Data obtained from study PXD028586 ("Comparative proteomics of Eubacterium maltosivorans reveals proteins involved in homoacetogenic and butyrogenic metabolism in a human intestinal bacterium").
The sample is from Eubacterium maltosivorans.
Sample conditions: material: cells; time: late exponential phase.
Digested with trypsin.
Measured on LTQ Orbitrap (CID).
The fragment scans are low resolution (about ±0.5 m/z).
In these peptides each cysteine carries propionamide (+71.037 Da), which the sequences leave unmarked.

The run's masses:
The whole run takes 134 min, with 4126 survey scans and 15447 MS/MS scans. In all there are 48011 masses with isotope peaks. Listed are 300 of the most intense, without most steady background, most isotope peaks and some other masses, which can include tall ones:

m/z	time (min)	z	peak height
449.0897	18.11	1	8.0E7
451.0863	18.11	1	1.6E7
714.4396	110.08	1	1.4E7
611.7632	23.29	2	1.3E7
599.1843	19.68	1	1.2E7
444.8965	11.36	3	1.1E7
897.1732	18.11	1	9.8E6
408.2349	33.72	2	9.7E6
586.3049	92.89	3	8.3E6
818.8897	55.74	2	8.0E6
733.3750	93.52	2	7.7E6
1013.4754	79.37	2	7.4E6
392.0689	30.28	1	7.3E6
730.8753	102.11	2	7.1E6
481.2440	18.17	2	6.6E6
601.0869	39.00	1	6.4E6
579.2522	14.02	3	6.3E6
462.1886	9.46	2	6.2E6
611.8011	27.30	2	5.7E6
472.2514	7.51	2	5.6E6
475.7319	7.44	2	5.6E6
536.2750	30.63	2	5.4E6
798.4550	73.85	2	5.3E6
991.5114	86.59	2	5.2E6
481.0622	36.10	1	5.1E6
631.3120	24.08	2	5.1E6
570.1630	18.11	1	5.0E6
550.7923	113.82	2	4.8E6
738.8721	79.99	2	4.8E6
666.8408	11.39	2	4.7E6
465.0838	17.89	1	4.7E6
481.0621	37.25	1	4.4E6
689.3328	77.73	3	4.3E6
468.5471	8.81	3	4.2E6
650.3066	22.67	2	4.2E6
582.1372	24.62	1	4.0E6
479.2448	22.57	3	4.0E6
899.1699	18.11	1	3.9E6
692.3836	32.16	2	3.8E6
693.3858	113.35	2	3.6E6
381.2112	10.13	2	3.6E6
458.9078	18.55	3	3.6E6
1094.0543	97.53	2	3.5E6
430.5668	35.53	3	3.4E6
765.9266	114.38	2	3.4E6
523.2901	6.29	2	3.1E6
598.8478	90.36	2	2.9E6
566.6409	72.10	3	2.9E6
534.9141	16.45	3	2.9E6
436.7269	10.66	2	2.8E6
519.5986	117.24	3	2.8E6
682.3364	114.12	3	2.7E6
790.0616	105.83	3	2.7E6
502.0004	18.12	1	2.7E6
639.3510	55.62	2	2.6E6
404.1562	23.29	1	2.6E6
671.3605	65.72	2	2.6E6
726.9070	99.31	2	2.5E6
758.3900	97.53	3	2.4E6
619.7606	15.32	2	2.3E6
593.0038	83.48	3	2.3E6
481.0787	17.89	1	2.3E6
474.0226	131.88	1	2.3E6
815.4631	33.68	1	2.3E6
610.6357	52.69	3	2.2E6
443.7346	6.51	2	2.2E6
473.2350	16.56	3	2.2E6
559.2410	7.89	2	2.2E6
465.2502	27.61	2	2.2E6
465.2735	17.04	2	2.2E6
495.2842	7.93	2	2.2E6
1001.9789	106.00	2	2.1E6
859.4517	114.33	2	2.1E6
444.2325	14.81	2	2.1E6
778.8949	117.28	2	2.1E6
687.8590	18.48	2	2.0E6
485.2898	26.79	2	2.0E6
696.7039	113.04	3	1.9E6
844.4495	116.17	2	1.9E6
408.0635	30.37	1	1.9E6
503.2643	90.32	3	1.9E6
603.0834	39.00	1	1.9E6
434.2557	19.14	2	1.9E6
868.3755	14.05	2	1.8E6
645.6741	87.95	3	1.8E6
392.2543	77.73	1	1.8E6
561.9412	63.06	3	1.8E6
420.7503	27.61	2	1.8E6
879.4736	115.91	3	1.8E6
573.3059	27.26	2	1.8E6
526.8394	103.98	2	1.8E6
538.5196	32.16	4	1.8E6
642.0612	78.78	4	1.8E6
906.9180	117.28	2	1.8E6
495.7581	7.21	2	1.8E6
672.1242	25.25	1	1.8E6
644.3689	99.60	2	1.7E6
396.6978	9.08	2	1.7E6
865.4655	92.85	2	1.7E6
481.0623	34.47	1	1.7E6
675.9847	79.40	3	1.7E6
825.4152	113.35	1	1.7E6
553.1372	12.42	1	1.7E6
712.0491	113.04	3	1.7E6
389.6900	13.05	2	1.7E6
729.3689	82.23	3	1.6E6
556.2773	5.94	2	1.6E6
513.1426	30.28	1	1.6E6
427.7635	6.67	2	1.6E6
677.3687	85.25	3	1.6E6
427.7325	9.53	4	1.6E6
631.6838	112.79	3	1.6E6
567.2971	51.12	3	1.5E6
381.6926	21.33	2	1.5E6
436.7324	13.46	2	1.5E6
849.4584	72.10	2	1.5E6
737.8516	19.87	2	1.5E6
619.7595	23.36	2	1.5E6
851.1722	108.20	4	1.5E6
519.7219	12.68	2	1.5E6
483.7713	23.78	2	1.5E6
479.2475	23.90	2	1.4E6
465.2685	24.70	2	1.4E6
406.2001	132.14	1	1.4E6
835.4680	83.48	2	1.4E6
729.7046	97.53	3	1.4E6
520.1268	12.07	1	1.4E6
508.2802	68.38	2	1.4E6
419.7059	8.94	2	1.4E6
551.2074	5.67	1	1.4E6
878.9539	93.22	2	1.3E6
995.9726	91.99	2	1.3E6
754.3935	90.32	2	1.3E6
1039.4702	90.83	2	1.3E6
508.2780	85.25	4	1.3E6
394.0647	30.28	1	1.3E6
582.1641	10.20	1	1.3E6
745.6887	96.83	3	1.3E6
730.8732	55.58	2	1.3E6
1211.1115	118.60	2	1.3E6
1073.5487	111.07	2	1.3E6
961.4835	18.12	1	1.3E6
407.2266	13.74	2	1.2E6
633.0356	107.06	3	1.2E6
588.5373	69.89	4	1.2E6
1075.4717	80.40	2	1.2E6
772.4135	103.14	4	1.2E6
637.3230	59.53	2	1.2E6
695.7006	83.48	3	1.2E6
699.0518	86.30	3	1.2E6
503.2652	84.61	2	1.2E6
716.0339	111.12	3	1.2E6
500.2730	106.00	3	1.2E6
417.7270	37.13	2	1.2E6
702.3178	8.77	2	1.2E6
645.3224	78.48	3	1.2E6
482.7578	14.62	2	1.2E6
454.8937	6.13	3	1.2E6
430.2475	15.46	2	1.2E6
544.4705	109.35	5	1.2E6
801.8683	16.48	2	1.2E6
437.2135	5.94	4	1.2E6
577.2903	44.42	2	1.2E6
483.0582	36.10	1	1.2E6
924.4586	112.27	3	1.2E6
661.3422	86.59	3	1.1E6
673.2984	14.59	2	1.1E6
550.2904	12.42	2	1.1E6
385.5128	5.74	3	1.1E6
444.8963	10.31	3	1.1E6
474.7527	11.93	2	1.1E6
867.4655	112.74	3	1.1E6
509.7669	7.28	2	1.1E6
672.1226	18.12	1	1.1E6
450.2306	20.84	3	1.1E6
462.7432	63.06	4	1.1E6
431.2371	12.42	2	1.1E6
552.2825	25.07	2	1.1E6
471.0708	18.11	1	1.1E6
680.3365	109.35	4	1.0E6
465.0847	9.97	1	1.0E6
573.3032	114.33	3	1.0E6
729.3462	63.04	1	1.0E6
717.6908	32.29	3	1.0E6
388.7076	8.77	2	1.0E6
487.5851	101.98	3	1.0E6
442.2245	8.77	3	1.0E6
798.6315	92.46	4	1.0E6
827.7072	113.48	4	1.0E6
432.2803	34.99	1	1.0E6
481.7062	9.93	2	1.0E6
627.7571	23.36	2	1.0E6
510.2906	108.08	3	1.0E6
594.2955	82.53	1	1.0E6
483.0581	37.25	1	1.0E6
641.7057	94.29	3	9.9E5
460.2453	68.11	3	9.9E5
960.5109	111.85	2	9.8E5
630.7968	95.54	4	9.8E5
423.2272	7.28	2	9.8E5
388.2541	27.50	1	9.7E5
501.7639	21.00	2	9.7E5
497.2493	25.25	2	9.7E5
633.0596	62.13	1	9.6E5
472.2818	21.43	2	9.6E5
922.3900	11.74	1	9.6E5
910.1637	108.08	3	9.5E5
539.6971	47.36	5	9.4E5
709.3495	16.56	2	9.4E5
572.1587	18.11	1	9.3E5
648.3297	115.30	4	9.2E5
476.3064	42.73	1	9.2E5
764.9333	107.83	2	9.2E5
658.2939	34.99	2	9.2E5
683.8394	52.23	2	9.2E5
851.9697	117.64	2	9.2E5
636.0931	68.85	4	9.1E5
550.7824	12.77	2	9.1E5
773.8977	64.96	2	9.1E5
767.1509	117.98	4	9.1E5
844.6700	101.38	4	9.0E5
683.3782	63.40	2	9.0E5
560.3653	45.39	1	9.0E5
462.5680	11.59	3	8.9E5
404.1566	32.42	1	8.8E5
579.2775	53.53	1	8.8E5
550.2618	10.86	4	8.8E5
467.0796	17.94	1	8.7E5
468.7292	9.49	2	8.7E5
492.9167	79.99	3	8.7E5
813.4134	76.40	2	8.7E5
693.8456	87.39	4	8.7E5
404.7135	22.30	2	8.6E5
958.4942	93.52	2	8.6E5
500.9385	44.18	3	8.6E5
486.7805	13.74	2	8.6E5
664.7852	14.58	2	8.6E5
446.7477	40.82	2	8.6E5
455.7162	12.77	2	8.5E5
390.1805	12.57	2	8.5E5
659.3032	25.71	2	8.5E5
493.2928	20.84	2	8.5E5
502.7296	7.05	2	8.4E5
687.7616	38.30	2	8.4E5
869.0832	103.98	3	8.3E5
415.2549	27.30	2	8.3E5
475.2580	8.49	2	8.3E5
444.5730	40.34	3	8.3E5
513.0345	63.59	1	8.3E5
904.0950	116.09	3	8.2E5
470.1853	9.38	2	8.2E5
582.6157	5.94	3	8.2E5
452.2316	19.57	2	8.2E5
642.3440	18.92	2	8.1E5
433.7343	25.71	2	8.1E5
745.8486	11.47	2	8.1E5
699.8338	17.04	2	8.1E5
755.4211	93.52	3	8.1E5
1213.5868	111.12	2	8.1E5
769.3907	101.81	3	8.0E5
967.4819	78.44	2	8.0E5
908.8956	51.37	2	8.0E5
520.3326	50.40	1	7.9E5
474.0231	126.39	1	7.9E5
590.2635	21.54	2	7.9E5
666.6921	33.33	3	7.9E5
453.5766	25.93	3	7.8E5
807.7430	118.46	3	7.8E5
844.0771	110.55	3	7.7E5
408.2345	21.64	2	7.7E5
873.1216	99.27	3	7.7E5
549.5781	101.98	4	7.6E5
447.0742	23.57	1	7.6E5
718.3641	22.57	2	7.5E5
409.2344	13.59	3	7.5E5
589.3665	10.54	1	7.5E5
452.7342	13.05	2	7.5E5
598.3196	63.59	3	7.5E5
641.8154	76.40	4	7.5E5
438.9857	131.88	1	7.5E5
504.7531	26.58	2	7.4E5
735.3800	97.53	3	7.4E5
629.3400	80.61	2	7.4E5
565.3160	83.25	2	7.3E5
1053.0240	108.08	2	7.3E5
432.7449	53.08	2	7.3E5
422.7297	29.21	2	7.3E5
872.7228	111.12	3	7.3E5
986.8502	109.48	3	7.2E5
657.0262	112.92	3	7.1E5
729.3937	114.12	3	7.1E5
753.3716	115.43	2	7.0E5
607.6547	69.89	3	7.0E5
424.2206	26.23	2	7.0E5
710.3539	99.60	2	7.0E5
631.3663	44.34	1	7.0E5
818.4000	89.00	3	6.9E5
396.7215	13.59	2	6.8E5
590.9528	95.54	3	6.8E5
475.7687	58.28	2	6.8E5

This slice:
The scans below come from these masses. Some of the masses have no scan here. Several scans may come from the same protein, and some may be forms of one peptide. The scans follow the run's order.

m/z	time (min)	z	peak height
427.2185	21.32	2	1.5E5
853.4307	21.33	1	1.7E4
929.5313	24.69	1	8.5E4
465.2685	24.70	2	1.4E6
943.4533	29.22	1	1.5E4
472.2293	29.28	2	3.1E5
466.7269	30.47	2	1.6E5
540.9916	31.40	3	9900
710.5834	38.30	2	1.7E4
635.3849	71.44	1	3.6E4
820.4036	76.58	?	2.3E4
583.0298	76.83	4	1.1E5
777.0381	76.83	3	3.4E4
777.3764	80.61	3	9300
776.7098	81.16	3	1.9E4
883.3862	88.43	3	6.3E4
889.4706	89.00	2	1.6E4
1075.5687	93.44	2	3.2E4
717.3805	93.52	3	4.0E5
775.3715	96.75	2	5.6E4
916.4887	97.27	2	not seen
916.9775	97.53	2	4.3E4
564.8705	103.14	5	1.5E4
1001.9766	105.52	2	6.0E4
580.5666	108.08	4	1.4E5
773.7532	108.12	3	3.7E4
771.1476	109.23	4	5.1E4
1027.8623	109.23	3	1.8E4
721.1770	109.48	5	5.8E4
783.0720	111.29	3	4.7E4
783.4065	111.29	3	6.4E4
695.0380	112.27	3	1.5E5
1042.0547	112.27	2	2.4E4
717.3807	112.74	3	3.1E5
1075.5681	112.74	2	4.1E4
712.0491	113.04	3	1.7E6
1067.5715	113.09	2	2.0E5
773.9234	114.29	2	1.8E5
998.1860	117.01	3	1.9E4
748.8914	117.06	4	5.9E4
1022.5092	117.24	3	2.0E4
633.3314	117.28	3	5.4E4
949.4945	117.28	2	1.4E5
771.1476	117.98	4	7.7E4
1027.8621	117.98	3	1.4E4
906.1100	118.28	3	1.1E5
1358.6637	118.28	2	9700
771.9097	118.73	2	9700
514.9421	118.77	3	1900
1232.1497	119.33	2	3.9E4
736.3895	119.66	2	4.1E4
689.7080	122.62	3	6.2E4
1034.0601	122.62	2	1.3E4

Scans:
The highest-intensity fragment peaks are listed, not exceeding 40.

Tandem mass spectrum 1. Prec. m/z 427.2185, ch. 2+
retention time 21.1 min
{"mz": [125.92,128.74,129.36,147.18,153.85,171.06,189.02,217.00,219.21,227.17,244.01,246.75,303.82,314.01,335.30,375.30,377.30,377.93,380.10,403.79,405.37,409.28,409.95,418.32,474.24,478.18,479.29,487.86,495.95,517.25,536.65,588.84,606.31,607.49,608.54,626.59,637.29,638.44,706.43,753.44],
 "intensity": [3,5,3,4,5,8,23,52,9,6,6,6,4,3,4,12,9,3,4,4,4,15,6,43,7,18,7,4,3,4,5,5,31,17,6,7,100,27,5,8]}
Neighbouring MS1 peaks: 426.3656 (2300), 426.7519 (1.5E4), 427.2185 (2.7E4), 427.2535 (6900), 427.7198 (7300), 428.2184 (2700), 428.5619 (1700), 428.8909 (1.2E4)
Peak assignments:
147.18 → y1
189.02 → a2
217.00 → b2
244.01 → y2-H2O
375.30 → y3
380.10 → b3
418.32 → parent-H2O^2
474.24 → y4
637.29 → y5
638.44 → y5+i
Likeliest peptide: SEYVLDK
Confidence: 0.95
Not ruled out: none
From: phosphoenolpyruvate--glycerone phosphotransferase (dhaL, A0A4V1GM94)

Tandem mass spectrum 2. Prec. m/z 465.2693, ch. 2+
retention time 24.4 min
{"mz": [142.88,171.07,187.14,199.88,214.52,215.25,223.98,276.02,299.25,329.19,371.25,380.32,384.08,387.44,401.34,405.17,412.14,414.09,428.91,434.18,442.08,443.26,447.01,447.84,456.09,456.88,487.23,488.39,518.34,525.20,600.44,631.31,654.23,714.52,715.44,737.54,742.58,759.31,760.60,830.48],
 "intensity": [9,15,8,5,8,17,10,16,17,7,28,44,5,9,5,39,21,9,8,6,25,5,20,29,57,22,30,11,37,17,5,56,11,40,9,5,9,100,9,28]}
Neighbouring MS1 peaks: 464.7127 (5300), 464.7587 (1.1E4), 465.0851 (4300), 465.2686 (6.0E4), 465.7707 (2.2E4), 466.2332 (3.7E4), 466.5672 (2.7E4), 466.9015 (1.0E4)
Peak assignments:
142.88 → a2
171.07 → b2
276.02 → y2
299.25 → b3
380.32 → y6^2
384.08 → a4
405.17 → y3
412.14 → b4
456.09 → parent-H2O^2
518.34 → y4
525.20 → b5
631.31 → y5
654.23 → b6
759.31 → y6
830.48 → y7
Likeliest peptide: VAQILEEK
Confidence: 0.99
Not ruled out: none
From: Dihydroxyacetone kinase subunit DhaK (CPZ25_014550, A0A4P9CD33)

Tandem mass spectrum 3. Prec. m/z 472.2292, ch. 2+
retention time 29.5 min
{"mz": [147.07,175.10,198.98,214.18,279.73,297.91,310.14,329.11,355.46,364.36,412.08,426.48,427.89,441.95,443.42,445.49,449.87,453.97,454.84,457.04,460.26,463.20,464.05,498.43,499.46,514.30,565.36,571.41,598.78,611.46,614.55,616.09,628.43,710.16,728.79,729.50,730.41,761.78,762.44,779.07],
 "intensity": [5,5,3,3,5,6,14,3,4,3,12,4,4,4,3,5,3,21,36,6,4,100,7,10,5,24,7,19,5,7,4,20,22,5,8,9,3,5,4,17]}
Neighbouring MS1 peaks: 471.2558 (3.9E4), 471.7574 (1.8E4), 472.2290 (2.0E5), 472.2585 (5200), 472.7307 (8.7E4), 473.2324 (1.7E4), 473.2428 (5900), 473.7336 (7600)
Peak assignments:
147.07 → y1
198.98 → b2-H2O
310.14 → y2
412.08 → b4-H2O
457.04 → y3
463.20 → parent-H2O^2
514.30 → y4
616.09 → b6-H2O
628.43 → y5
Likeliest peptide: ESVNGFYK
Confidence: 0.99
Not ruled out: none
From: phosphoenolpyruvate--glycerone phosphotransferase (dhaL, A0A4V1GM94)

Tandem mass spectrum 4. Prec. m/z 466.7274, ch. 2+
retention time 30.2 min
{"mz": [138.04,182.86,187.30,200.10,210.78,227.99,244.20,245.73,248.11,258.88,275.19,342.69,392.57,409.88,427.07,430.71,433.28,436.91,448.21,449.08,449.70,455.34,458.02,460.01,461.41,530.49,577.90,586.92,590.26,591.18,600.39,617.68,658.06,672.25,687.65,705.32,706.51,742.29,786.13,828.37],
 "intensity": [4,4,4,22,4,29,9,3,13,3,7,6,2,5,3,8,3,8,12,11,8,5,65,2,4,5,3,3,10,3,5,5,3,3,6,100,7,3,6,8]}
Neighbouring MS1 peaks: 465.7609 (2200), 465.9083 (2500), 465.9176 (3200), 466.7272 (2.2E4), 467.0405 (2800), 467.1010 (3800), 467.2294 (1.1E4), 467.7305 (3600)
Peak assignments:
200.10 → a2
227.99 → b2
275.19 → y2
458.02 → parent-H2O^2
590.26 → y4
591.18 → y4+i
658.06 → b5
705.32 → y5
706.51 → y5+i
786.13 → b6
Likeliest peptide: NLDEWQK
Confidence: 0.99
Not ruled out: none
From: phosphoenolpyruvate--glycerone phosphotransferase (dhaL, A0A4V1GM94)

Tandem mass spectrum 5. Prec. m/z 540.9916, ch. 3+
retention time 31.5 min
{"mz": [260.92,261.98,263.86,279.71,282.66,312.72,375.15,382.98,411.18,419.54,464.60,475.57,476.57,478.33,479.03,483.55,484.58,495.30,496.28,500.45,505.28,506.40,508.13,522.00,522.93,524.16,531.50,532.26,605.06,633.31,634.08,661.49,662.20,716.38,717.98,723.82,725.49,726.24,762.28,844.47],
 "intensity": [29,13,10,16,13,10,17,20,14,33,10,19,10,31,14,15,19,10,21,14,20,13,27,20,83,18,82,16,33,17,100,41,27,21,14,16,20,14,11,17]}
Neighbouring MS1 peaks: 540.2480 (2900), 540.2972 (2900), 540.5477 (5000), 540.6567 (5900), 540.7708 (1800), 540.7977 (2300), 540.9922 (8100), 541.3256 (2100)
Peak assignments:
411.18 → y3
419.54 → y7^2
605.06 → y10^2
661.49 → y11^2
723.82 → b13^2
725.49 → y12^2
Likeliest peptide: VAQILEEKGIKVHR as its M+1 isotope
Confidence: 0.98
Not ruled out: none
From: Dihydroxyacetone kinase subunit DhaK (CPZ25_014550, A0A4P9CD33)

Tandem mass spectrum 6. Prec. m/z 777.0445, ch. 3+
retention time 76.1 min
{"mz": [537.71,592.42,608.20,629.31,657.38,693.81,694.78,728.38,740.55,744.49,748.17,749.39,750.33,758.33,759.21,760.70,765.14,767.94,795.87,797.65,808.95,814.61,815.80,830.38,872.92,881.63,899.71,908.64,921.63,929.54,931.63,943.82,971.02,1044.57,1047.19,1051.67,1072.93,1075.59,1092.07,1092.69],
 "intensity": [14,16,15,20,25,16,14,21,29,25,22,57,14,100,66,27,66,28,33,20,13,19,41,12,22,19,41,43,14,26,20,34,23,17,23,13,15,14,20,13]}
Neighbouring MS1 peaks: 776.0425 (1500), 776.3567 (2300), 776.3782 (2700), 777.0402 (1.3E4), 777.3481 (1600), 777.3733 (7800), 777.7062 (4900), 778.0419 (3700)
Peak assignments:
629.31 → y5 or b10^2
728.38 → y6 or y18-H2O^3
758.33 → b12^2
797.65 → y7-H2O or b7-NH3
814.61 → b7
815.80 → y7 or y13^2
899.71 → b15-H2O^2
908.64 → b15^2
929.54 → y15^2
943.82 → b8
Likeliest peptide: EVDKNLDEWQKESVN[Deamidated]GFYK
Confidence: 0.95
Not ruled out: none
From: phosphoenolpyruvate--glycerone phosphotransferase (dhaL, A0A4V1GM94)

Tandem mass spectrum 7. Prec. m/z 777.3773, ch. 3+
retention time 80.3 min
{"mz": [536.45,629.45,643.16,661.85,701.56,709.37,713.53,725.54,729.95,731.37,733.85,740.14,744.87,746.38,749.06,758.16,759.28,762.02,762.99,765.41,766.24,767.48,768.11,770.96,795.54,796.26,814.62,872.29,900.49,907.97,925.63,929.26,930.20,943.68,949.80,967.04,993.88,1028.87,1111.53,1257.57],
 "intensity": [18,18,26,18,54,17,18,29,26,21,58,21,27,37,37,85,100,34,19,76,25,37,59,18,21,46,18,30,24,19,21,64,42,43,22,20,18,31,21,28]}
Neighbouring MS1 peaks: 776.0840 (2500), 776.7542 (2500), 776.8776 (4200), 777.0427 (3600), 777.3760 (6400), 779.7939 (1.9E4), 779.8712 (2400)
Peak assignments:
629.45 → b10^2 or y5
758.16 → b12^2
872.29 → y14^2
929.26 → y15^2
943.68 → b8
993.88 → y16^2
1111.53 → b9-H2O
1257.57 → b10
Likeliest peptide: EVDKNLDEWQKESVN[Deamidated]GFYK as its M+1 isotope
Confidence: 0.65
Not ruled out: EVDKNLDEWQKESVNGFYK as its M+2 isotope (0.15); anything else (0.20)
From: phosphoenolpyruvate--glycerone phosphotransferase (dhaL, A0A4V1GM94), if the peptide is right

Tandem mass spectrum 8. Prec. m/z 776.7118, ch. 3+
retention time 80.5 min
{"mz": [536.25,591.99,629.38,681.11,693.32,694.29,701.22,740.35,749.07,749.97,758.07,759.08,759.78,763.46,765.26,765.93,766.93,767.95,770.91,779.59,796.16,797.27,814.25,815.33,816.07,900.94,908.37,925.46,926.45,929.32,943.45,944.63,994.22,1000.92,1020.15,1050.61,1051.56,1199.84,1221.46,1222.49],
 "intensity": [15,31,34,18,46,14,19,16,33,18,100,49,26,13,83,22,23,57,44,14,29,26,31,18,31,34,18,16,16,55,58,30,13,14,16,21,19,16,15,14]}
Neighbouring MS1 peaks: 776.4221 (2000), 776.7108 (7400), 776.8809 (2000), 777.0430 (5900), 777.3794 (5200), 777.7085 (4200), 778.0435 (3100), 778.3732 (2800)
Peak assignments:
536.25 → y9^2
629.38 → b10^2
693.32 → y11^2 or b11^2
758.07 → y12^2 or b12^2
770.91 → parent-H2O^3
814.25 → y7 or b7
908.37 → b15^2
925.46 → b8-H2O or y8-H2O
929.32 → y15^2
943.45 → y8 or b8
1000.92 → b17-H2O^2
1050.61 → y17^2
Likeliest peptide: EVDKNLDEWQKESVNGFYK
Confidence: 0.99
Not ruled out: none
From: phosphoenolpyruvate--glycerone phosphotransferase (dhaL, A0A4V1GM94)

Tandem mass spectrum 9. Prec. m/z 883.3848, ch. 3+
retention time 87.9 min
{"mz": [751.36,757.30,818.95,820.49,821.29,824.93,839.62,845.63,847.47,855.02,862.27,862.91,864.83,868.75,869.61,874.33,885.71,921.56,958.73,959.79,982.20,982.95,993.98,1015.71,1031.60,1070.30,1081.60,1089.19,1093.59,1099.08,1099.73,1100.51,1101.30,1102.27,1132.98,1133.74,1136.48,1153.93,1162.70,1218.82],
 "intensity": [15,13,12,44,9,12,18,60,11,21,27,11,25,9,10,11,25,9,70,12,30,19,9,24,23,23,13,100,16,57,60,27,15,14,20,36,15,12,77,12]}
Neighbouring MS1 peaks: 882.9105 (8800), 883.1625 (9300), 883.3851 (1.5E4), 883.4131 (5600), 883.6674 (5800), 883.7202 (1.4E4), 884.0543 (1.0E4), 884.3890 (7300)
Peak assignments:
751.36 → y7
845.63 → y23^3
847.47 → b8 or y8-NH3
921.56 → y9
1031.60 → y19^2
1089.19 → y20^2
1162.70 → y21^2
Likeliest peptide: GGPIFDMEDGDM[Oxidation]EIGM[Oxidation]GIHGEPGVR
Confidence: 0.35
Not ruled out: GGPIFDM[Oxidation]EDGDM[Oxidation]EIGMGIHGEPGVR (0.25); GGPIFDM[Oxidation]EDGDMEIGM[Oxidation]GIHGEPGVR (0.25)
From: Dihydroxyacetone kinase subunit DhaK (CPZ25_014550, A0A4P9CD33)

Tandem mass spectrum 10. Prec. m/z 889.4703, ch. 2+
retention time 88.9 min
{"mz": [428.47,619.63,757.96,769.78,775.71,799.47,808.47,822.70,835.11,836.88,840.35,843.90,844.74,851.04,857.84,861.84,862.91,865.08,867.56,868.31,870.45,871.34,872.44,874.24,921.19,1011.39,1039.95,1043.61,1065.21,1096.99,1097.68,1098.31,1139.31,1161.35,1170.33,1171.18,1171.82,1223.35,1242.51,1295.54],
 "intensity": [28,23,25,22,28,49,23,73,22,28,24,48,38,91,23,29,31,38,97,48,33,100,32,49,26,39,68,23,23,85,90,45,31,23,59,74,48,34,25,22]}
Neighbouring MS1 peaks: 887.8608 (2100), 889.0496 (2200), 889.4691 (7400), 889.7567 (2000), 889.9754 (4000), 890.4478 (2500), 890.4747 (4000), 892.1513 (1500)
Peak assignments:
808.47 → b17^2
836.88 → b18^2
840.35 → y18^2
1011.39 → b11
1098.31 → b12
1223.35 → y13
1242.51 → b14
Likeliest peptide: VGTALLDKVGGSSGPLYGS
Confidence: 0.70
Not ruled out: anything else (0.30)
From: phosphoenolpyruvate--glycerone phosphotransferase (dhaL, A0A4V1GM94), if the peptide is right

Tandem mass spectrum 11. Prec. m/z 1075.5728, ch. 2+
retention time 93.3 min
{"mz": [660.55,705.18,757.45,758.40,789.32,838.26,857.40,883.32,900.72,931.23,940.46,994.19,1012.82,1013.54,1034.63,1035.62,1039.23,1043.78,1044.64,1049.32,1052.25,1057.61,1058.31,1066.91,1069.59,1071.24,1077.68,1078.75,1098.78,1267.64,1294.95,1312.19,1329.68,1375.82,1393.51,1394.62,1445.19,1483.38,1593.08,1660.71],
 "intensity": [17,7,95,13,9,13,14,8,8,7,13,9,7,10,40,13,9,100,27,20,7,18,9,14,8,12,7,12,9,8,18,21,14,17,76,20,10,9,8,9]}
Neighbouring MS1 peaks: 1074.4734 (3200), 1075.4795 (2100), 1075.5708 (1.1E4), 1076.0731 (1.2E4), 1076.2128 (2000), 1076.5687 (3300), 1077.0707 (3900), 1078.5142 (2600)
Peak assignments:
660.55 → y6
705.18 → b7
757.45 → y7
758.40 → y7+i
838.26 → y15^2
931.23 → y17^2
1066.91 → parent-H2O^2
1375.82 → b13-H2O
1393.51 → b13
1394.62 → b13+i
1660.71 → b16
Likeliest peptide: STTGEKTM[Oxidation]LDTLVPAVETLK
Confidence: 0.90
Not ruled out: none
From: phosphoenolpyruvate--glycerone phosphotransferase (dhaL, A0A4V1GM94)

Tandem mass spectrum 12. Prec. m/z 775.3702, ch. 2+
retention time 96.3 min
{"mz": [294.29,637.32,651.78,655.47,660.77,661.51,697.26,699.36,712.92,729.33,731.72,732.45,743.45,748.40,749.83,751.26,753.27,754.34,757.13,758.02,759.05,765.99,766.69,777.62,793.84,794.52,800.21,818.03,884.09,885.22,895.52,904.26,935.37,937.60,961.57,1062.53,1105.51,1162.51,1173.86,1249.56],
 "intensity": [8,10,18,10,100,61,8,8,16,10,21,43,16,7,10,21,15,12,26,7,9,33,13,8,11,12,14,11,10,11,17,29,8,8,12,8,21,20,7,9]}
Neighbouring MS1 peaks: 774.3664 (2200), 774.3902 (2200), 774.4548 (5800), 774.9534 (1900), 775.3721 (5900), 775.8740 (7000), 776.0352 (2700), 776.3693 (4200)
Peak assignments:
294.29 → y2
637.32 → b8-H2O
655.47 → b8
697.26 → y13^2
732.45 → y6
765.99 → parent-H2O^2
895.52 → y7
1105.51 → y9
1162.51 → y10
1249.56 → y11
Likeliest peptide: VGGSSGPLYGSFFM[Oxidation]K
Confidence: 0.99
Not ruled out: none
From: phosphoenolpyruvate--glycerone phosphotransferase (dhaL, A0A4V1GM94)

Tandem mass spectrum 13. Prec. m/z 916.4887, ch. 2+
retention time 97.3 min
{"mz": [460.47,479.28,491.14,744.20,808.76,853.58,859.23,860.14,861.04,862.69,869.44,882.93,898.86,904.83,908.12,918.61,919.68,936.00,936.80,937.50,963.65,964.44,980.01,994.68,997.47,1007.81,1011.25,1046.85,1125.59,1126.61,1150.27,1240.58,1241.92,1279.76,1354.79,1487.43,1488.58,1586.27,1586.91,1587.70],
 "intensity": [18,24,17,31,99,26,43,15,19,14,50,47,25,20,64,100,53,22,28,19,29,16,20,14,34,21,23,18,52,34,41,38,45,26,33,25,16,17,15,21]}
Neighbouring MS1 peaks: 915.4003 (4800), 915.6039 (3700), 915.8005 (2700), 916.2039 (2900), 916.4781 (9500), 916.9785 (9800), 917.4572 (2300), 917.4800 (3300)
Peak assignments:
460.47 → y4
479.28 → b4
808.76 → y13^2
869.44 → y7
963.65 → b8
997.47 → y8
1125.59 → y9
1126.61 → y9+i
1240.58 → y10
1487.43 → b12
1488.58 → b12+i
1586.91 → b13
Likeliest peptide: SEYVLDKQYFVDVVK
Confidence: 0.90
Not ruled out: none
From: phosphoenolpyruvate--glycerone phosphotransferase (dhaL, A0A4V1GM94)

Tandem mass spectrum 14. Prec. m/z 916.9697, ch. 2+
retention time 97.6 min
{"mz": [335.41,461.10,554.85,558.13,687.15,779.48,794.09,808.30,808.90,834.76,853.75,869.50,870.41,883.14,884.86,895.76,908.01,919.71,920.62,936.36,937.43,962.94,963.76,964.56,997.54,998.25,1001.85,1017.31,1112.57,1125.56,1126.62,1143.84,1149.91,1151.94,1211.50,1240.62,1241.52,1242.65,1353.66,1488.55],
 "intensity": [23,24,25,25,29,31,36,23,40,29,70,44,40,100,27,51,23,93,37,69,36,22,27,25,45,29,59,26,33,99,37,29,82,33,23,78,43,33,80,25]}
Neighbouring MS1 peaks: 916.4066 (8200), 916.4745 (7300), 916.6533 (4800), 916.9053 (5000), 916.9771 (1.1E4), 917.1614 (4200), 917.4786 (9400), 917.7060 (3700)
Peak assignments:
461.10 → b4-H2O
687.15 → b11^2
794.09 → b13^2
808.90 → y13^2
869.50 → y7
997.54 → y8
1125.56 → y9
1240.62 → y10
1241.52 → y10+i
1353.66 → y11
Likeliest peptide: SEYVLDKQYFVDVVK as its M+1 isotope
Confidence: 0.65
Not ruled out: SEYVLDKQ[Deamidated]YFVDVVK (0.05); anything else (0.30)
From: phosphoenolpyruvate--glycerone phosphotransferase (dhaL, A0A4V1GM94), if the peptide is right

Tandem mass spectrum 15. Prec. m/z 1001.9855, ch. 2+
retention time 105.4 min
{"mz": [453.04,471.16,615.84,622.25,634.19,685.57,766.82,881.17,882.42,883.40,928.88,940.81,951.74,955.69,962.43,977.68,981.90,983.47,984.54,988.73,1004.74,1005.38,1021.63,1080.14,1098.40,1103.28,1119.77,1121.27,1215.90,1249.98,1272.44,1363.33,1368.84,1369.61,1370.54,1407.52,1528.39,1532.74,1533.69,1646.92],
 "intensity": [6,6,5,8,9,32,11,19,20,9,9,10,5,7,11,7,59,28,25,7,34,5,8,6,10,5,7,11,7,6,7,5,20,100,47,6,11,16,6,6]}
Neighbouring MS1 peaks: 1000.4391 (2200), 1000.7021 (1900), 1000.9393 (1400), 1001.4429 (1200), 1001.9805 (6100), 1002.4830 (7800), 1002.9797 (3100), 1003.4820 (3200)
Peak assignments:
453.04 → b4-H2O
471.16 → b4
622.25 → y5
634.19 → b5
685.57 → y11^2
766.82 → y12^2
881.17 → y14^2
882.42 → y7
883.40 → y7+i
983.47 → y8
1098.40 → y9
1103.28 → b9-H2O
1121.27 → b9
1272.44 → y10
1363.33 → b11-H2O
1369.61 → y11
1370.54 → y11+i
1528.39 → b12
1532.74 → y12
1533.69 → y12+i
Likeliest peptide: ELLDYPCDTPYFTQVK
Confidence: 0.99
Not ruled out: none
From: Dihydroxyacetone kinase subunit DhaK (CPZ25_014550, A0A4P9CD33)

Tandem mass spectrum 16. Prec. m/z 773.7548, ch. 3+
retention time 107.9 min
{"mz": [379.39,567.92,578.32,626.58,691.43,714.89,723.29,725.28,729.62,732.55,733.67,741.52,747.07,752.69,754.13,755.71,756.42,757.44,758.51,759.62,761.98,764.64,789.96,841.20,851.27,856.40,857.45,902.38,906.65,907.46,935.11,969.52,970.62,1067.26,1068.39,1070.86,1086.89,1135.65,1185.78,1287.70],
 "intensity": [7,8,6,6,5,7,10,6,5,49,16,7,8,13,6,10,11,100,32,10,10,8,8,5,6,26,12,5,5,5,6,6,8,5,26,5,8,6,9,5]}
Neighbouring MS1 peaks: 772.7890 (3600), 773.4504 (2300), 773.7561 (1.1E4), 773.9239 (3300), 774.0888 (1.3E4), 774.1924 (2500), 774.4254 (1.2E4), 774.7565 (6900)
Peak assignments:
379.39 → y7^2
567.92 → b11^2
723.29 → b14-H2O^2
732.55 → b14^2
757.44 → y7
758.51 → y7+i
856.40 → y8
857.45 → y8+i
906.65 → b18-H2O^2
969.52 → y9
1185.78 → y11
Likeliest peptide: GKSTTGEKTMLDTLVPAVETLK
Confidence: 0.90
Not ruled out: none
From: phosphoenolpyruvate--glycerone phosphotransferase (dhaL, A0A4V1GM94)

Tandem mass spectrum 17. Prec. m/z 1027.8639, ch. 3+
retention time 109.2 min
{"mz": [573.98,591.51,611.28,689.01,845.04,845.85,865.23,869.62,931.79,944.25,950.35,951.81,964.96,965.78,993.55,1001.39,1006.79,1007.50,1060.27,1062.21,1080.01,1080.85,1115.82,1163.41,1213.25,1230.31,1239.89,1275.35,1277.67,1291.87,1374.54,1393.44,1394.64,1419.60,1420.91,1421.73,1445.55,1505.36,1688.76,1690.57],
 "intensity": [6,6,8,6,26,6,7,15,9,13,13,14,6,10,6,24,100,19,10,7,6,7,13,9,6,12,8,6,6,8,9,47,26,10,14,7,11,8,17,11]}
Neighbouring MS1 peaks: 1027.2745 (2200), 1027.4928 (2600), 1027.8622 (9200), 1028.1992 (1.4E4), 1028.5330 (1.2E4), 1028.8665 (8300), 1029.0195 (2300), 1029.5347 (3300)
Peak assignments:
591.51 → b11^2
611.28 → y7-H2O
845.04 → y17^2
869.62 → y25^3
931.79 → y27^3
950.35 → y10
1001.39 → y20^2
1115.82 → y22^2
1163.41 → b11-H2O
1239.89 → y24^2
1277.67 → b12-NH3
1291.87 → b24^2
1393.44 → b13
1419.60 → b28^2
1688.76 → y17
Likeliest peptide: STTGEKTM[Oxidation]LDTLVPAVETLKSAYEGGAAPK
Confidence: 0.90
Not ruled out: none
From: phosphoenolpyruvate--glycerone phosphotransferase (dhaL, A0A4V1GM94)

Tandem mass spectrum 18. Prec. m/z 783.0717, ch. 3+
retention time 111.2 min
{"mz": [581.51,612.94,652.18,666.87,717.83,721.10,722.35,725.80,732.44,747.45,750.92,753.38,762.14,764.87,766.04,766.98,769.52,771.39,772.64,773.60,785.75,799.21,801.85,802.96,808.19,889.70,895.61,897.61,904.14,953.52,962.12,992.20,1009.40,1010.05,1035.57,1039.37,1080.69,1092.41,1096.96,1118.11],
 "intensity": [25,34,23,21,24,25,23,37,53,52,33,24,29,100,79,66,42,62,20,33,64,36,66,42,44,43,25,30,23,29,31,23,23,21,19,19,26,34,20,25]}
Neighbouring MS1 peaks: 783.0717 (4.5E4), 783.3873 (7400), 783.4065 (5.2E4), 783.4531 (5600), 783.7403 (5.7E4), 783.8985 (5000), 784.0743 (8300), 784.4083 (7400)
Peak assignments:
725.80 → y14^2
732.44 → y6
895.61 → y7
897.61 → b9
953.52 → y18^2
1010.05 → y19^2
1080.69 → b12-H2O
Likeliest peptide: VGTALLDKVGGSSGPLYGSFFM[Oxidation]K
Confidence: 0.90
Not ruled out: none
From: phosphoenolpyruvate--glycerone phosphotransferase (dhaL, A0A4V1GM94)

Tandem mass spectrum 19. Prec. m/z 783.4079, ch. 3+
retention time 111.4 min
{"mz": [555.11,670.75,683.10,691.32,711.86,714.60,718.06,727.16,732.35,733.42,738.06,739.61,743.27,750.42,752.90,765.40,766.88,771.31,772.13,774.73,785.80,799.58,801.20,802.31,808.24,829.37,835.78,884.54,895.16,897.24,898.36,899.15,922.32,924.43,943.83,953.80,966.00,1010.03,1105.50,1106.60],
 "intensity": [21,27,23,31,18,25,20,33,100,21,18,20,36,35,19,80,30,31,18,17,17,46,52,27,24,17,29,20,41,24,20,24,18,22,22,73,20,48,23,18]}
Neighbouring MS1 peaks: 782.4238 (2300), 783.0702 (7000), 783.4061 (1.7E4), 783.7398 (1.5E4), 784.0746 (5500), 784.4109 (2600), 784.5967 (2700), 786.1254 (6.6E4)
Peak assignments:
718.06 → b16-H2O^2
727.16 → b16^2
732.35 → y6
733.42 → y6+i
750.42 → y22^3
799.58 → b17-H2O^2
895.16 → y7
953.80 → y18^2 or b20^2
1010.03 → y19^2
1105.50 → y9
1106.60 → y9+i
Likeliest peptide: VGTALLDKVGGSSGPLYGSFFM[Oxidation]K as its M+1 isotope
Confidence: 0.90
Not ruled out: none
From: phosphoenolpyruvate--glycerone phosphotransferase (dhaL, A0A4V1GM94)

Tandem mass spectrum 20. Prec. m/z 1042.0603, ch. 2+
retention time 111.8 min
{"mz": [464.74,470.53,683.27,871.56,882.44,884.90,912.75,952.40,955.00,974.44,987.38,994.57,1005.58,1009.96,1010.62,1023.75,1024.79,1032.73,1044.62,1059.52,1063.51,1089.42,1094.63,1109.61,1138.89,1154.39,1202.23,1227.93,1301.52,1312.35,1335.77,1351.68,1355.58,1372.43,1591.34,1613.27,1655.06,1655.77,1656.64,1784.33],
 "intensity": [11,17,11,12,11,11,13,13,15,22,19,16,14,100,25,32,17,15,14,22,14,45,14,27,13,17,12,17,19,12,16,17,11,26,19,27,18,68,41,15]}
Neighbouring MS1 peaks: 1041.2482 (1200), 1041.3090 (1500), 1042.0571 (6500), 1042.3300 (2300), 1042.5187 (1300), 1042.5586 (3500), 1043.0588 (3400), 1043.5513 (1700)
Peak assignments:
683.27 → a7
974.44 → y8
994.57 → b10
1032.73 → parent-H2O^2
1089.42 → y9
1109.61 → b11
1301.52 → y11
1351.68 → b13
1355.58 → y12-NH3
1372.43 → y12
1655.77 → y15
1656.64 → y15+i
Likeliest peptide: GKIEPADAVIDEIM[Oxidation]DPILK
Confidence: 0.99
Not ruled out: none
From: Dihydroxyacetone kinase subunit DhaK (CPZ25_014550, A0A4P9CD33)

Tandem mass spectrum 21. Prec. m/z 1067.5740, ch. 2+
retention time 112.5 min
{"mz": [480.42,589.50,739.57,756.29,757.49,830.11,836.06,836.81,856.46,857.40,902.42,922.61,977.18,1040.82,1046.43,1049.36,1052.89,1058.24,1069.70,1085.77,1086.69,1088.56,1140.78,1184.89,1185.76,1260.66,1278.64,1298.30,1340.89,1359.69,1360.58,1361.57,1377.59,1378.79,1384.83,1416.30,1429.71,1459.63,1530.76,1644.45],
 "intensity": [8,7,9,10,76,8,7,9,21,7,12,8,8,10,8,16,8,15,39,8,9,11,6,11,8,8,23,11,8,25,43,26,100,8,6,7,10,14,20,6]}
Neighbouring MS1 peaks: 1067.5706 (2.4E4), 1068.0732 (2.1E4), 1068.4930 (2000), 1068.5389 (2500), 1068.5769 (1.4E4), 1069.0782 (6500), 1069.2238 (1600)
Compared with scan 11, this peptide measures about 16.00 Da lighter. Shared peaks include scan 11's y7. Shifted by that mass, divided by the ion's charge: that scan's b13 to 1377.59, y15^2 to 830.11.
Peak assignments:
589.50 → y5
757.49 → y7
830.11 → y15^2
856.46 → y8
857.40 → y8+i
1046.43 → b10-H2O
1260.66 → b12-H2O
1278.64 → b12
1359.69 → b13-H2O
1360.58 → b13-NH3
1361.57 → b13-NH3+i
1377.59 → b13
1378.79 → b13+i
1429.71 → y13
1530.76 → y14
Likeliest peptide: STTGEKTMLDTLVPAVETLK
Confidence: 0.99
Not ruled out: none
From: phosphoenolpyruvate--glycerone phosphotransferase (dhaL, A0A4V1GM94)

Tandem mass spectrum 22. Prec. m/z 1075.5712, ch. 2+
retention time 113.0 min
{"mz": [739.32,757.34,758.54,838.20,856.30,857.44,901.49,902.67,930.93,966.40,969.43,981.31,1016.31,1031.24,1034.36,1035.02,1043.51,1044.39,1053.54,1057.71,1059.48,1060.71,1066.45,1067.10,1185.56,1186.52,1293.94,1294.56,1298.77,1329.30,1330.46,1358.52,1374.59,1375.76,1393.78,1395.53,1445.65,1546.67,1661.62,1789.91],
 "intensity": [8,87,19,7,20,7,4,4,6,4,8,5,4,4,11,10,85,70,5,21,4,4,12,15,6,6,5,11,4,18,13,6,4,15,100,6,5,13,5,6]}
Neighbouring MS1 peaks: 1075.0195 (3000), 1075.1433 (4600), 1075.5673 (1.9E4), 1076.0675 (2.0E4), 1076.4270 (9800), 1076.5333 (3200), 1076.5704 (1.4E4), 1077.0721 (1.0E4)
The same precursor as scan 11, but 20 min later. Shared peaks include scan 11's b13, y7 and y17^2.
Peak assignments:
739.32 → y7-H2O
757.34 → y7
856.30 → y8
857.44 → y8+i
930.93 → y17^2
969.43 → y9
1053.54 → y10-NH3
1066.45 → parent-H2O^2
1185.56 → y11
1186.52 → y11+i
1294.56 → b12
1298.77 → y12
1375.76 → b13-H2O
1393.78 → b13
1445.65 → y13
1546.67 → y14
1789.91 → b17
Likeliest peptide: STTGEKTM[Oxidation]LDTLVPAVETLK
Confidence: 0.99
Not ruled out: none
From: phosphoenolpyruvate--glycerone phosphotransferase (dhaL, A0A4V1GM94)

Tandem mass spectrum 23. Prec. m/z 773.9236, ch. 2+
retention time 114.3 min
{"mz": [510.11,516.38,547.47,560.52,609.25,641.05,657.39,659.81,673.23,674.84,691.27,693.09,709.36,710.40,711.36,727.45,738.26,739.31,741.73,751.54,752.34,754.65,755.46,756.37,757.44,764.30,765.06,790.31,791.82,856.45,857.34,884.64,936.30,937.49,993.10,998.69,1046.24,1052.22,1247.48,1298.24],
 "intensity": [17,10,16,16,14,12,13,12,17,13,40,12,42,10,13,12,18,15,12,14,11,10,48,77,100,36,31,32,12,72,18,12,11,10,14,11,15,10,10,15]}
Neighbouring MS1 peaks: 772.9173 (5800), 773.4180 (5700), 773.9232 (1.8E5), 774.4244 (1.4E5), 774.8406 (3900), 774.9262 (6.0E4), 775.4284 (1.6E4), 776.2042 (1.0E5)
Against scan 22, the neutral mass is about 603.30 Da lighter. The peaks in common include scan 22's y7 and y8. Moved by the same mass: that scan's b12 to 691.27 (b6 here), b13 to 790.31 (b7 here).
Peak assignments:
673.23 → b6-H2O
691.27 → b6
757.44 → y7
790.31 → b7
856.45 → y8
857.34 → y8+i
Likeliest peptide: TM[Oxidation]LDTLVPAVETLK
Confidence: 0.60
Not ruled out: anything else (0.40)
From: phosphoenolpyruvate--glycerone phosphotransferase (dhaL, A0A4V1GM94), if the peptide is right

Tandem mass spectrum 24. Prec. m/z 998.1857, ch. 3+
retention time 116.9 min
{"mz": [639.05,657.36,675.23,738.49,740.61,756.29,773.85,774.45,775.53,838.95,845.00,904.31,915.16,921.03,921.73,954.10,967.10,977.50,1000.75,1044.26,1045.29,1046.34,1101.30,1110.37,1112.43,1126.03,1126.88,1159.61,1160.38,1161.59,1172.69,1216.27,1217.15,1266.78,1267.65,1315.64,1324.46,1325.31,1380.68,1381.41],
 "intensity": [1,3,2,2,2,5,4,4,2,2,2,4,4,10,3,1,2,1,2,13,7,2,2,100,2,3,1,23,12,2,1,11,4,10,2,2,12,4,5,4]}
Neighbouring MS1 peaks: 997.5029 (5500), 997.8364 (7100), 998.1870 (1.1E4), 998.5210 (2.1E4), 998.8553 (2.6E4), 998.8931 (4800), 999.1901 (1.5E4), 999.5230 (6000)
Peak assignments:
657.36 → b6-H2O
675.23 → b6
921.03 → y27^3
1110.37 → y22^2 or b22^2
1159.61 → y12
1216.27 → y24^2
1266.78 → y25^2
1324.46 → y26^2
1380.68 → y27^2
Likeliest peptide: TMLDTLVPAVETLKSAYEGGAAPKEAMAK
Confidence: 0.90
Not ruled out: none
From: phosphoenolpyruvate--glycerone phosphotransferase (dhaL, A0A4V1GM94)

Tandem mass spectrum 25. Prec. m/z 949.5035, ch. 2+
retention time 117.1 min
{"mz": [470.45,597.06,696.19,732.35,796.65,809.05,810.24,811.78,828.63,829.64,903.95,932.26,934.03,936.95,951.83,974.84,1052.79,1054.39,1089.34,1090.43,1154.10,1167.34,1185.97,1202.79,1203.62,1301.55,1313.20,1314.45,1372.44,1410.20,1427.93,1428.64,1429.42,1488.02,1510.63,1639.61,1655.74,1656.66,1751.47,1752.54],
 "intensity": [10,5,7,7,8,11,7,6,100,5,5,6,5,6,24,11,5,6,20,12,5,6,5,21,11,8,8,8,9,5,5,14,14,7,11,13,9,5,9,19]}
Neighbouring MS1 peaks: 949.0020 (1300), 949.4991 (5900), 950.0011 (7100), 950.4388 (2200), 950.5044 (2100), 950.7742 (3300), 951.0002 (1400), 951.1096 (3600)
Relative to scan 20, this peptide measures about 185.11 Da lighter. The peaks in common include that scan's y9, y11, y12 and y15. Moved by the same mass: scan 20's b10 to 809.05 (b8 here).
Peak assignments:
470.45 → y4
597.06 → b6
696.19 → b7
732.35 → y6
809.05 → b8
810.24 → b8+i
828.63 → y15^2
1089.34 → y9
1090.43 → y9+i
1202.79 → y10
1203.62 → y10+i
1301.55 → y11
1372.44 → y12
1428.64 → b13
1655.74 → y15
1656.66 → y15+i
1751.47 → b16
Likeliest peptide: IEPADAVIDEIM[Oxidation]DPILK
Confidence: 0.90
Not ruled out: none
From: Dihydroxyacetone kinase subunit DhaK (CPZ25_014550, A0A4P9CD33)

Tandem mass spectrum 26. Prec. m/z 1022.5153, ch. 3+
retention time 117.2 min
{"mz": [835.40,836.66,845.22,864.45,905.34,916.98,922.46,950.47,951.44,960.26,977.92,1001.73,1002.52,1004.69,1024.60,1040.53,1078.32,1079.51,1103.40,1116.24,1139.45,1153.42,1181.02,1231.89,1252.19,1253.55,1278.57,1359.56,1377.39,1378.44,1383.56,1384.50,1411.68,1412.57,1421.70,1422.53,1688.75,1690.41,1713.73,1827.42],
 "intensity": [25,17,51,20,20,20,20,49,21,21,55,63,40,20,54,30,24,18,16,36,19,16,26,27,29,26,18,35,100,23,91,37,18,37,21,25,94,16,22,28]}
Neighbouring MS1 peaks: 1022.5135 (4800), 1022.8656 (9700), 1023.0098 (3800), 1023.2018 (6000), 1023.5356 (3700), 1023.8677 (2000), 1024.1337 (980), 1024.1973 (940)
Against scan 17, the neutral mass is about 16.05 Da lighter. The peaks in common include scan 17's y10, y17, y17^2 and y20^2. Shifted by that mass, divided by the ion's charge: scan 17's b13 to 1377.39, b28^2 to 1411.68, y24^2 to 1231.89.
Peak assignments:
845.22 → y17^2
950.47 → y10
951.44 → y10+i
1001.73 → y20^2
1078.32 → y11
1079.51 → y11+i
1181.02 → y23^2
1231.89 → y24^2
1278.57 → b12
1377.39 → b13
1378.44 → b13+i
1411.68 → b28^2
1421.70 → y14
1688.75 → y17
Likeliest peptide: STTGEKTMLDTLVPAVETLKSAYEGGAAPK
Confidence: 0.90
Not ruled out: none
From: phosphoenolpyruvate--glycerone phosphotransferase (dhaL, A0A4V1GM94)

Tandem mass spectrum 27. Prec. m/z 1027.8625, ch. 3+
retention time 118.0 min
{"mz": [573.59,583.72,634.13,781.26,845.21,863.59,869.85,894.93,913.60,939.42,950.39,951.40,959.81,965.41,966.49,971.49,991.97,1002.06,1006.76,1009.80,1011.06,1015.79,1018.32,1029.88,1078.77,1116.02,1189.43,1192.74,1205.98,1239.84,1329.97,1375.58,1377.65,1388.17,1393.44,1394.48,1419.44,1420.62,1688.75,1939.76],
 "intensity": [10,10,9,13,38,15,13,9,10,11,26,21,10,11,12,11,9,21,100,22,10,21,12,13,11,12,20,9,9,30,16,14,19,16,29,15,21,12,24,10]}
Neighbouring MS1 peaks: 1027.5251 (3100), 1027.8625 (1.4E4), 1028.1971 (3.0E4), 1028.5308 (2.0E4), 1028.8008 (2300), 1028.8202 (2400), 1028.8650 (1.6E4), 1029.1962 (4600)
Same precursor as scan 17, but 9 min later. Recurring here: that scan's b13, b28^2, y10, y17, y17^2, y22^2 and y24^2.
Peak assignments:
781.26 → b15^2
845.21 → y17^2
863.59 → y9 or y25-H2O^3
894.93 → y18^2
950.39 → y10
965.41 → b9
1116.02 → y22^2
1189.43 → y23^2
1239.84 → y24^2
1393.44 → b13
1394.48 → b13+i
1419.44 → b28^2
1688.75 → y17
Likeliest peptide: STTGEKTM[Oxidation]LDTLVPAVETLKSAYEGGAAPK
Confidence: 0.90
Not ruled out: none
From: phosphoenolpyruvate--glycerone phosphotransferase (dhaL, A0A4V1GM94)

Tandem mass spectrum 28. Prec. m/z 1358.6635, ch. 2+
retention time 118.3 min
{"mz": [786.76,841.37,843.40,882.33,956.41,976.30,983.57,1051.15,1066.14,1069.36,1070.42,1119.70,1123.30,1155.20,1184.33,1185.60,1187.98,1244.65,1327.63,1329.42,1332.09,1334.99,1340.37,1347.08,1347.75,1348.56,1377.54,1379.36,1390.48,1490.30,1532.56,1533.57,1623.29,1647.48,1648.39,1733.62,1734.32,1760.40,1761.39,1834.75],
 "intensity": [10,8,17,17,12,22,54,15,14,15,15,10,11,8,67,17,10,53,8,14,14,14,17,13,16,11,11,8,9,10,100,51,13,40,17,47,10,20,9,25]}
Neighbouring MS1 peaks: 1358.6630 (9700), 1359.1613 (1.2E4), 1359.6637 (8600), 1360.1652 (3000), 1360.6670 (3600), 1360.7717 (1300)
Relative to scan 15, this peptide measures about 713.36 Da heavier. The peaks in common include scan 15's y7, y8 and y12. Moved by the same mass: scan 15's b4 to 1184.33 (b10 here), b5 to 1347.75 (b11 here), b9 to 1834.75 (b15 here).
Peak assignments:
843.40 → b7
882.33 → y7
956.41 → b8
983.57 → y8
1066.14 → y17^2
1069.36 → b9
1184.33 → b10
1244.65 → y20^2
1329.42 → b11-H2O
1347.75 → b11
1348.56 → b11+i
1532.56 → y12
1533.57 → y12+i
1647.48 → y13
1648.39 → y13+i
1733.62 → b14
1834.75 → b15
Likeliest peptide: LDDELKELLDYPCDTPYFTQVK
Confidence: 0.90
Not ruled out: none
From: Dihydroxyacetone kinase subunit DhaK (CPZ25_014550, A0A4P9CD33)

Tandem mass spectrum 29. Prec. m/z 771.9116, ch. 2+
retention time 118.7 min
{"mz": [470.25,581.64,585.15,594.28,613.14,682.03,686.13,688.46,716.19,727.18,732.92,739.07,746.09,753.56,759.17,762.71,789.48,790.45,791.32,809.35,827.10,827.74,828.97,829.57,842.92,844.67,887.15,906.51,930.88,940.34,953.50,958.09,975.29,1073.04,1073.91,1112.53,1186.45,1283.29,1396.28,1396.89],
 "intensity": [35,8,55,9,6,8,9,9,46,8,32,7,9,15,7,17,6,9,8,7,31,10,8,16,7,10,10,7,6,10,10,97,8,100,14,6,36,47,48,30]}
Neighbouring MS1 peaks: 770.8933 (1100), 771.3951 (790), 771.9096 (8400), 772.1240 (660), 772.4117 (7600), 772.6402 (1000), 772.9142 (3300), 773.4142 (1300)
Peak assignments:
470.25 → y4
585.15 → y5 or b6
594.28 → y10^2
686.13 → a7
716.19 → y6
727.18 → y13-H2O^2
762.71 → parent-H2O^2
809.35 → b8-H2O
827.10 → b8
829.57 → y7
940.34 → b9-H2O or y8-H2O
958.09 → b9 or y8
1186.45 → y10
1283.29 → b12
Likeliest peptide: ADAVIDEIMDPILK
Confidence: 0.99
Not ruled out: none
From: Dihydroxyacetone kinase subunit DhaK (CPZ25_014550, A0A4P9CD33)

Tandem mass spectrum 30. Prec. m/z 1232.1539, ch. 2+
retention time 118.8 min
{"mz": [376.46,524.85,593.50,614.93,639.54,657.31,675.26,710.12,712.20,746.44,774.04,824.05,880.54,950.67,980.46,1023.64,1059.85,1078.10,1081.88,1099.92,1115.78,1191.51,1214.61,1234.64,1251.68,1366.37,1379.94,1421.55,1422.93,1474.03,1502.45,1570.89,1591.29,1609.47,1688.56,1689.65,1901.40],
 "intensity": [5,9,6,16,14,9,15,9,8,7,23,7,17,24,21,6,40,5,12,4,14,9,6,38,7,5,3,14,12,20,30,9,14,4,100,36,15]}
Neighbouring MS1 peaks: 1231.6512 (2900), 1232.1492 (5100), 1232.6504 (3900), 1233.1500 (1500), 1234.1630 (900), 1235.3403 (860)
Peak assignments:
657.31 → b6-H2O
675.26 → b6
746.44 → a7
774.04 → b7 or y8-H2O
950.67 → y19^2 or y10
1023.64 → b10-H2O
1115.78 → y22^2
1191.51 → y12
1366.37 → b13-H2O
1421.55 → y14
1688.56 → y17
1689.65 → y17+i
Likeliest peptide: TMLDTLVPAVETLKSAYEGGAAPK as its M+1 isotope
Confidence: 0.90
Not ruled out: none
From: phosphoenolpyruvate--glycerone phosphotransferase (dhaL, A0A4V1GM94)

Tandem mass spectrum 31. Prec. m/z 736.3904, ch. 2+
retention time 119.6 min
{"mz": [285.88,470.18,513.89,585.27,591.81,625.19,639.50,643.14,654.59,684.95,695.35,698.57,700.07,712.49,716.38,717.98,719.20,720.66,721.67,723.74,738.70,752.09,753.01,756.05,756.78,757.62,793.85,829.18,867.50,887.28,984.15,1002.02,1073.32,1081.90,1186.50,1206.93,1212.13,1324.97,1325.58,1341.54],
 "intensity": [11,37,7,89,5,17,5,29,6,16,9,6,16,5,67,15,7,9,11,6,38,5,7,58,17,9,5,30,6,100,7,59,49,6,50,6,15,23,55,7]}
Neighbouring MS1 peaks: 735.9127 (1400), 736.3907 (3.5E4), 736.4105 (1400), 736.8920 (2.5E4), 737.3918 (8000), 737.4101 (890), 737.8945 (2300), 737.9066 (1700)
Relative to scan 29, the neutral mass is about 71.04 Da lighter. Shared peaks include that scan's y4, y6, y7 and y10. Moved by the same mass: that scan's b8 to 756.05 (b7 here).
Peak assignments:
285.88 → b3
470.18 → y4
513.89 → b5
585.27 → y5
625.19 → b6-H2O
643.14 → b6
716.38 → y6
756.05 → b7
829.18 → y7
887.28 → b8
984.15 → b9-H2O
1002.02 → b9
1073.32 → y9
1186.50 → y10
1325.58 → b12
Likeliest peptide: DAVIDEIMDPILK
Confidence: 0.99
Not ruled out: none
From: Dihydroxyacetone kinase subunit DhaK (CPZ25_014550, A0A4P9CD33)

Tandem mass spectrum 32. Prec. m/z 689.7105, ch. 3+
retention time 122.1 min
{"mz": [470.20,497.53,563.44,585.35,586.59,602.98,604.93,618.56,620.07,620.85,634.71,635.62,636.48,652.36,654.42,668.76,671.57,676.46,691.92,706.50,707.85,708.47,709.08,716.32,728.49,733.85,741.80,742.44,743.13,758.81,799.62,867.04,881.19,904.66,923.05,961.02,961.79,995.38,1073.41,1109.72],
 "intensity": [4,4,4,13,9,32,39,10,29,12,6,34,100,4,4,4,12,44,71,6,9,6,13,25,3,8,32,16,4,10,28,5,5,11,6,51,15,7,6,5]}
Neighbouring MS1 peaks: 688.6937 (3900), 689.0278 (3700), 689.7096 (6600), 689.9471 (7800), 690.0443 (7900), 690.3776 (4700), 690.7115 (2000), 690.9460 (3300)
Compared with scan 31, this peptide measures about 595.34 Da heavier. Shared peaks include that scan's y4, y5, y6 and y9. Moved by the same mass: scan 31's b5 to 1109.72 (b11 here).
Peak assignments:
470.20 → y4
585.35 → y5
620.07 → b12^2
676.46 → b13^2
716.32 → y6
741.80 → b14^2
799.62 → b15^2
904.66 → b17^2
961.02 → b18^2
1073.41 → y9
1109.72 → b11
Likeliest peptide: GKIEPADAVIDEIMDPILK
Confidence: 0.99
Not ruled out: none
From: Dihydroxyacetone kinase subunit DhaK (CPZ25_014550, A0A4P9CD33)

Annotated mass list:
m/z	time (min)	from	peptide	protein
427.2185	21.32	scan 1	SEYVLDK	dhaL
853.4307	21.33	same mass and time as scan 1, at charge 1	SEYVLDK	dhaL
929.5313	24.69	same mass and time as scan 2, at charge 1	VAQILEEK	Dihydroxyacetone kinase subunit DhaK (A0A4P9CD33)
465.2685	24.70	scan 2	VAQILEEK	Dihydroxyacetone kinase subunit DhaK (A0A4P9CD33)
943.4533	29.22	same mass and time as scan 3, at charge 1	ESVNGFYK	dhaL
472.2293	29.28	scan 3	ESVNGFYK	dhaL
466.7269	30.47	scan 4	NLDEWQK	dhaL
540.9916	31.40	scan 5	VAQILEEKGIKVHR as its M+1 isotope	Dihydroxyacetone kinase subunit DhaK (A0A4P9CD33)
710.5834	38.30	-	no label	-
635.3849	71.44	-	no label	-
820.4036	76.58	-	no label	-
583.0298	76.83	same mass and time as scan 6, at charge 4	EVDKNLDEWQKESVN[Deamidated]GFYK	dhaL
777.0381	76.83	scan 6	EVDKNLDEWQKESVN[Deamidated]GFYK	dhaL
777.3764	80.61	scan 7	EVDKNLDEWQKESVN[Deamidated]GFYK as its M+1 isotope (uncertain)	dhaL, if the peptide is right
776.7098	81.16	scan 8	EVDKNLDEWQKESVNGFYK	dhaL
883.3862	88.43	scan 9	GGPIFDMEDGDM[Oxidation]EIGM[Oxidation]GIHGEPGVR (site uncertain)	Dihydroxyacetone kinase subunit DhaK (A0A4P9CD33)
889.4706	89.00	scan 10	VGTALLDKVGGSSGPLYGS (uncertain)	dhaL, if the peptide is right
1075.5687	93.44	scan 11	STTGEKTM[Oxidation]LDTLVPAVETLK	dhaL
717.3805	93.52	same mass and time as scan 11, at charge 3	STTGEKTM[Oxidation]LDTLVPAVETLK	dhaL
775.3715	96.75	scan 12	VGGSSGPLYGSFFM[Oxidation]K	dhaL
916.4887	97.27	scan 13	SEYVLDKQYFVDVVK	dhaL
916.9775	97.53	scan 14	SEYVLDKQYFVDVVK as its M+1 isotope (uncertain)	dhaL, if the peptide is right
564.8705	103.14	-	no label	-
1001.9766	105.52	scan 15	ELLDYPCDTPYFTQVK	Dihydroxyacetone kinase subunit DhaK (A0A4P9CD33)
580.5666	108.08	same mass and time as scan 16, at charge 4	GKSTTGEKTMLDTLVPAVETLK	dhaL
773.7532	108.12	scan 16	GKSTTGEKTMLDTLVPAVETLK	dhaL
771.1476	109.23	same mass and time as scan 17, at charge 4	STTGEKTM[Oxidation]LDTLVPAVETLKSAYEGGAAPK	dhaL
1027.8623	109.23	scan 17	STTGEKTM[Oxidation]LDTLVPAVETLKSAYEGGAAPK	dhaL
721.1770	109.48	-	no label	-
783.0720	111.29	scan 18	VGTALLDKVGGSSGPLYGSFFM[Oxidation]K	dhaL
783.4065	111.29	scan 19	VGTALLDKVGGSSGPLYGSFFM[Oxidation]K as its M+1 isotope	dhaL
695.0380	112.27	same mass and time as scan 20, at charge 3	GKIEPADAVIDEIM[Oxidation]DPILK	Dihydroxyacetone kinase subunit DhaK (A0A4P9CD33)
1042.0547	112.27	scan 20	GKIEPADAVIDEIM[Oxidation]DPILK	Dihydroxyacetone kinase subunit DhaK (A0A4P9CD33)
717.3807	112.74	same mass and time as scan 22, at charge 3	STTGEKTM[Oxidation]LDTLVPAVETLK	dhaL
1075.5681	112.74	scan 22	STTGEKTM[Oxidation]LDTLVPAVETLK	dhaL
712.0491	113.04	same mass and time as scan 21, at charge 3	STTGEKTMLDTLVPAVETLK	dhaL
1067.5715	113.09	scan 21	STTGEKTMLDTLVPAVETLK	dhaL
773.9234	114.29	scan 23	TM[Oxidation]LDTLVPAVETLK (uncertain)	dhaL, if the peptide is right
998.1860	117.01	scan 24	TMLDTLVPAVETLKSAYEGGAAPKEAMAK	dhaL
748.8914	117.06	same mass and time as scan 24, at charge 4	TMLDTLVPAVETLKSAYEGGAAPKEAMAK	dhaL
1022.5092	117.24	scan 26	STTGEKTMLDTLVPAVETLKSAYEGGAAPK	dhaL
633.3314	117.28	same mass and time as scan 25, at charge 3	IEPADAVIDEIM[Oxidation]DPILK	Dihydroxyacetone kinase subunit DhaK (A0A4P9CD33)
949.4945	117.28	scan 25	IEPADAVIDEIM[Oxidation]DPILK	Dihydroxyacetone kinase subunit DhaK (A0A4P9CD33)
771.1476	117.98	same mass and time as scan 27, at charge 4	STTGEKTM[Oxidation]LDTLVPAVETLKSAYEGGAAPK	dhaL
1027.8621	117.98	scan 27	STTGEKTM[Oxidation]LDTLVPAVETLKSAYEGGAAPK	dhaL
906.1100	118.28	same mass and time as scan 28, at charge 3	LDDELKELLDYPCDTPYFTQVK	Dihydroxyacetone kinase subunit DhaK (A0A4P9CD33)
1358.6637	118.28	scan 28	LDDELKELLDYPCDTPYFTQVK	Dihydroxyacetone kinase subunit DhaK (A0A4P9CD33)
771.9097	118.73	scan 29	ADAVIDEIMDPILK	Dihydroxyacetone kinase subunit DhaK (A0A4P9CD33)
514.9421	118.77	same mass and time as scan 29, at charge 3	ADAVIDEIMDPILK	Dihydroxyacetone kinase subunit DhaK (A0A4P9CD33)
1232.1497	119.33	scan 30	TMLDTLVPAVETLKSAYEGGAAPK as its M+1 isotope	dhaL
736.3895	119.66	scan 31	DAVIDEIMDPILK	Dihydroxyacetone kinase subunit DhaK (A0A4P9CD33)
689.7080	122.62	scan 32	GKIEPADAVIDEIMDPILK	Dihydroxyacetone kinase subunit DhaK (A0A4P9CD33)
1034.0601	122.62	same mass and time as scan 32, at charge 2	GKIEPADAVIDEIMDPILK	Dihydroxyacetone kinase subunit DhaK (A0A4P9CD33)

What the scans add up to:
- Scans 1, 3, 4, 6, 8, 11, 12, 13, 16, 17, 18, 19, 21, 22, 24, 26, 27 and 30: 12 peptides of phosphoenolpyruvate--glycerone phosphotransferase (dhaL, A0A4V1GM94). These scans cover residues 2-16, 51-69, 71-93 and 127-163 of its 215 residues. Scans 7, 10, 14 and 23 may belong here too.
- Scans 2, 5, 9, 15, 20, 25, 28, 29, 31 and 32: 9 peptides of Dihydroxyacetone kinase subunit DhaK (CPZ25_014550, A0A4P9CD33). These scans cover residues 204-228, 230-248, 280-293 and 315-336 of its 336 residues.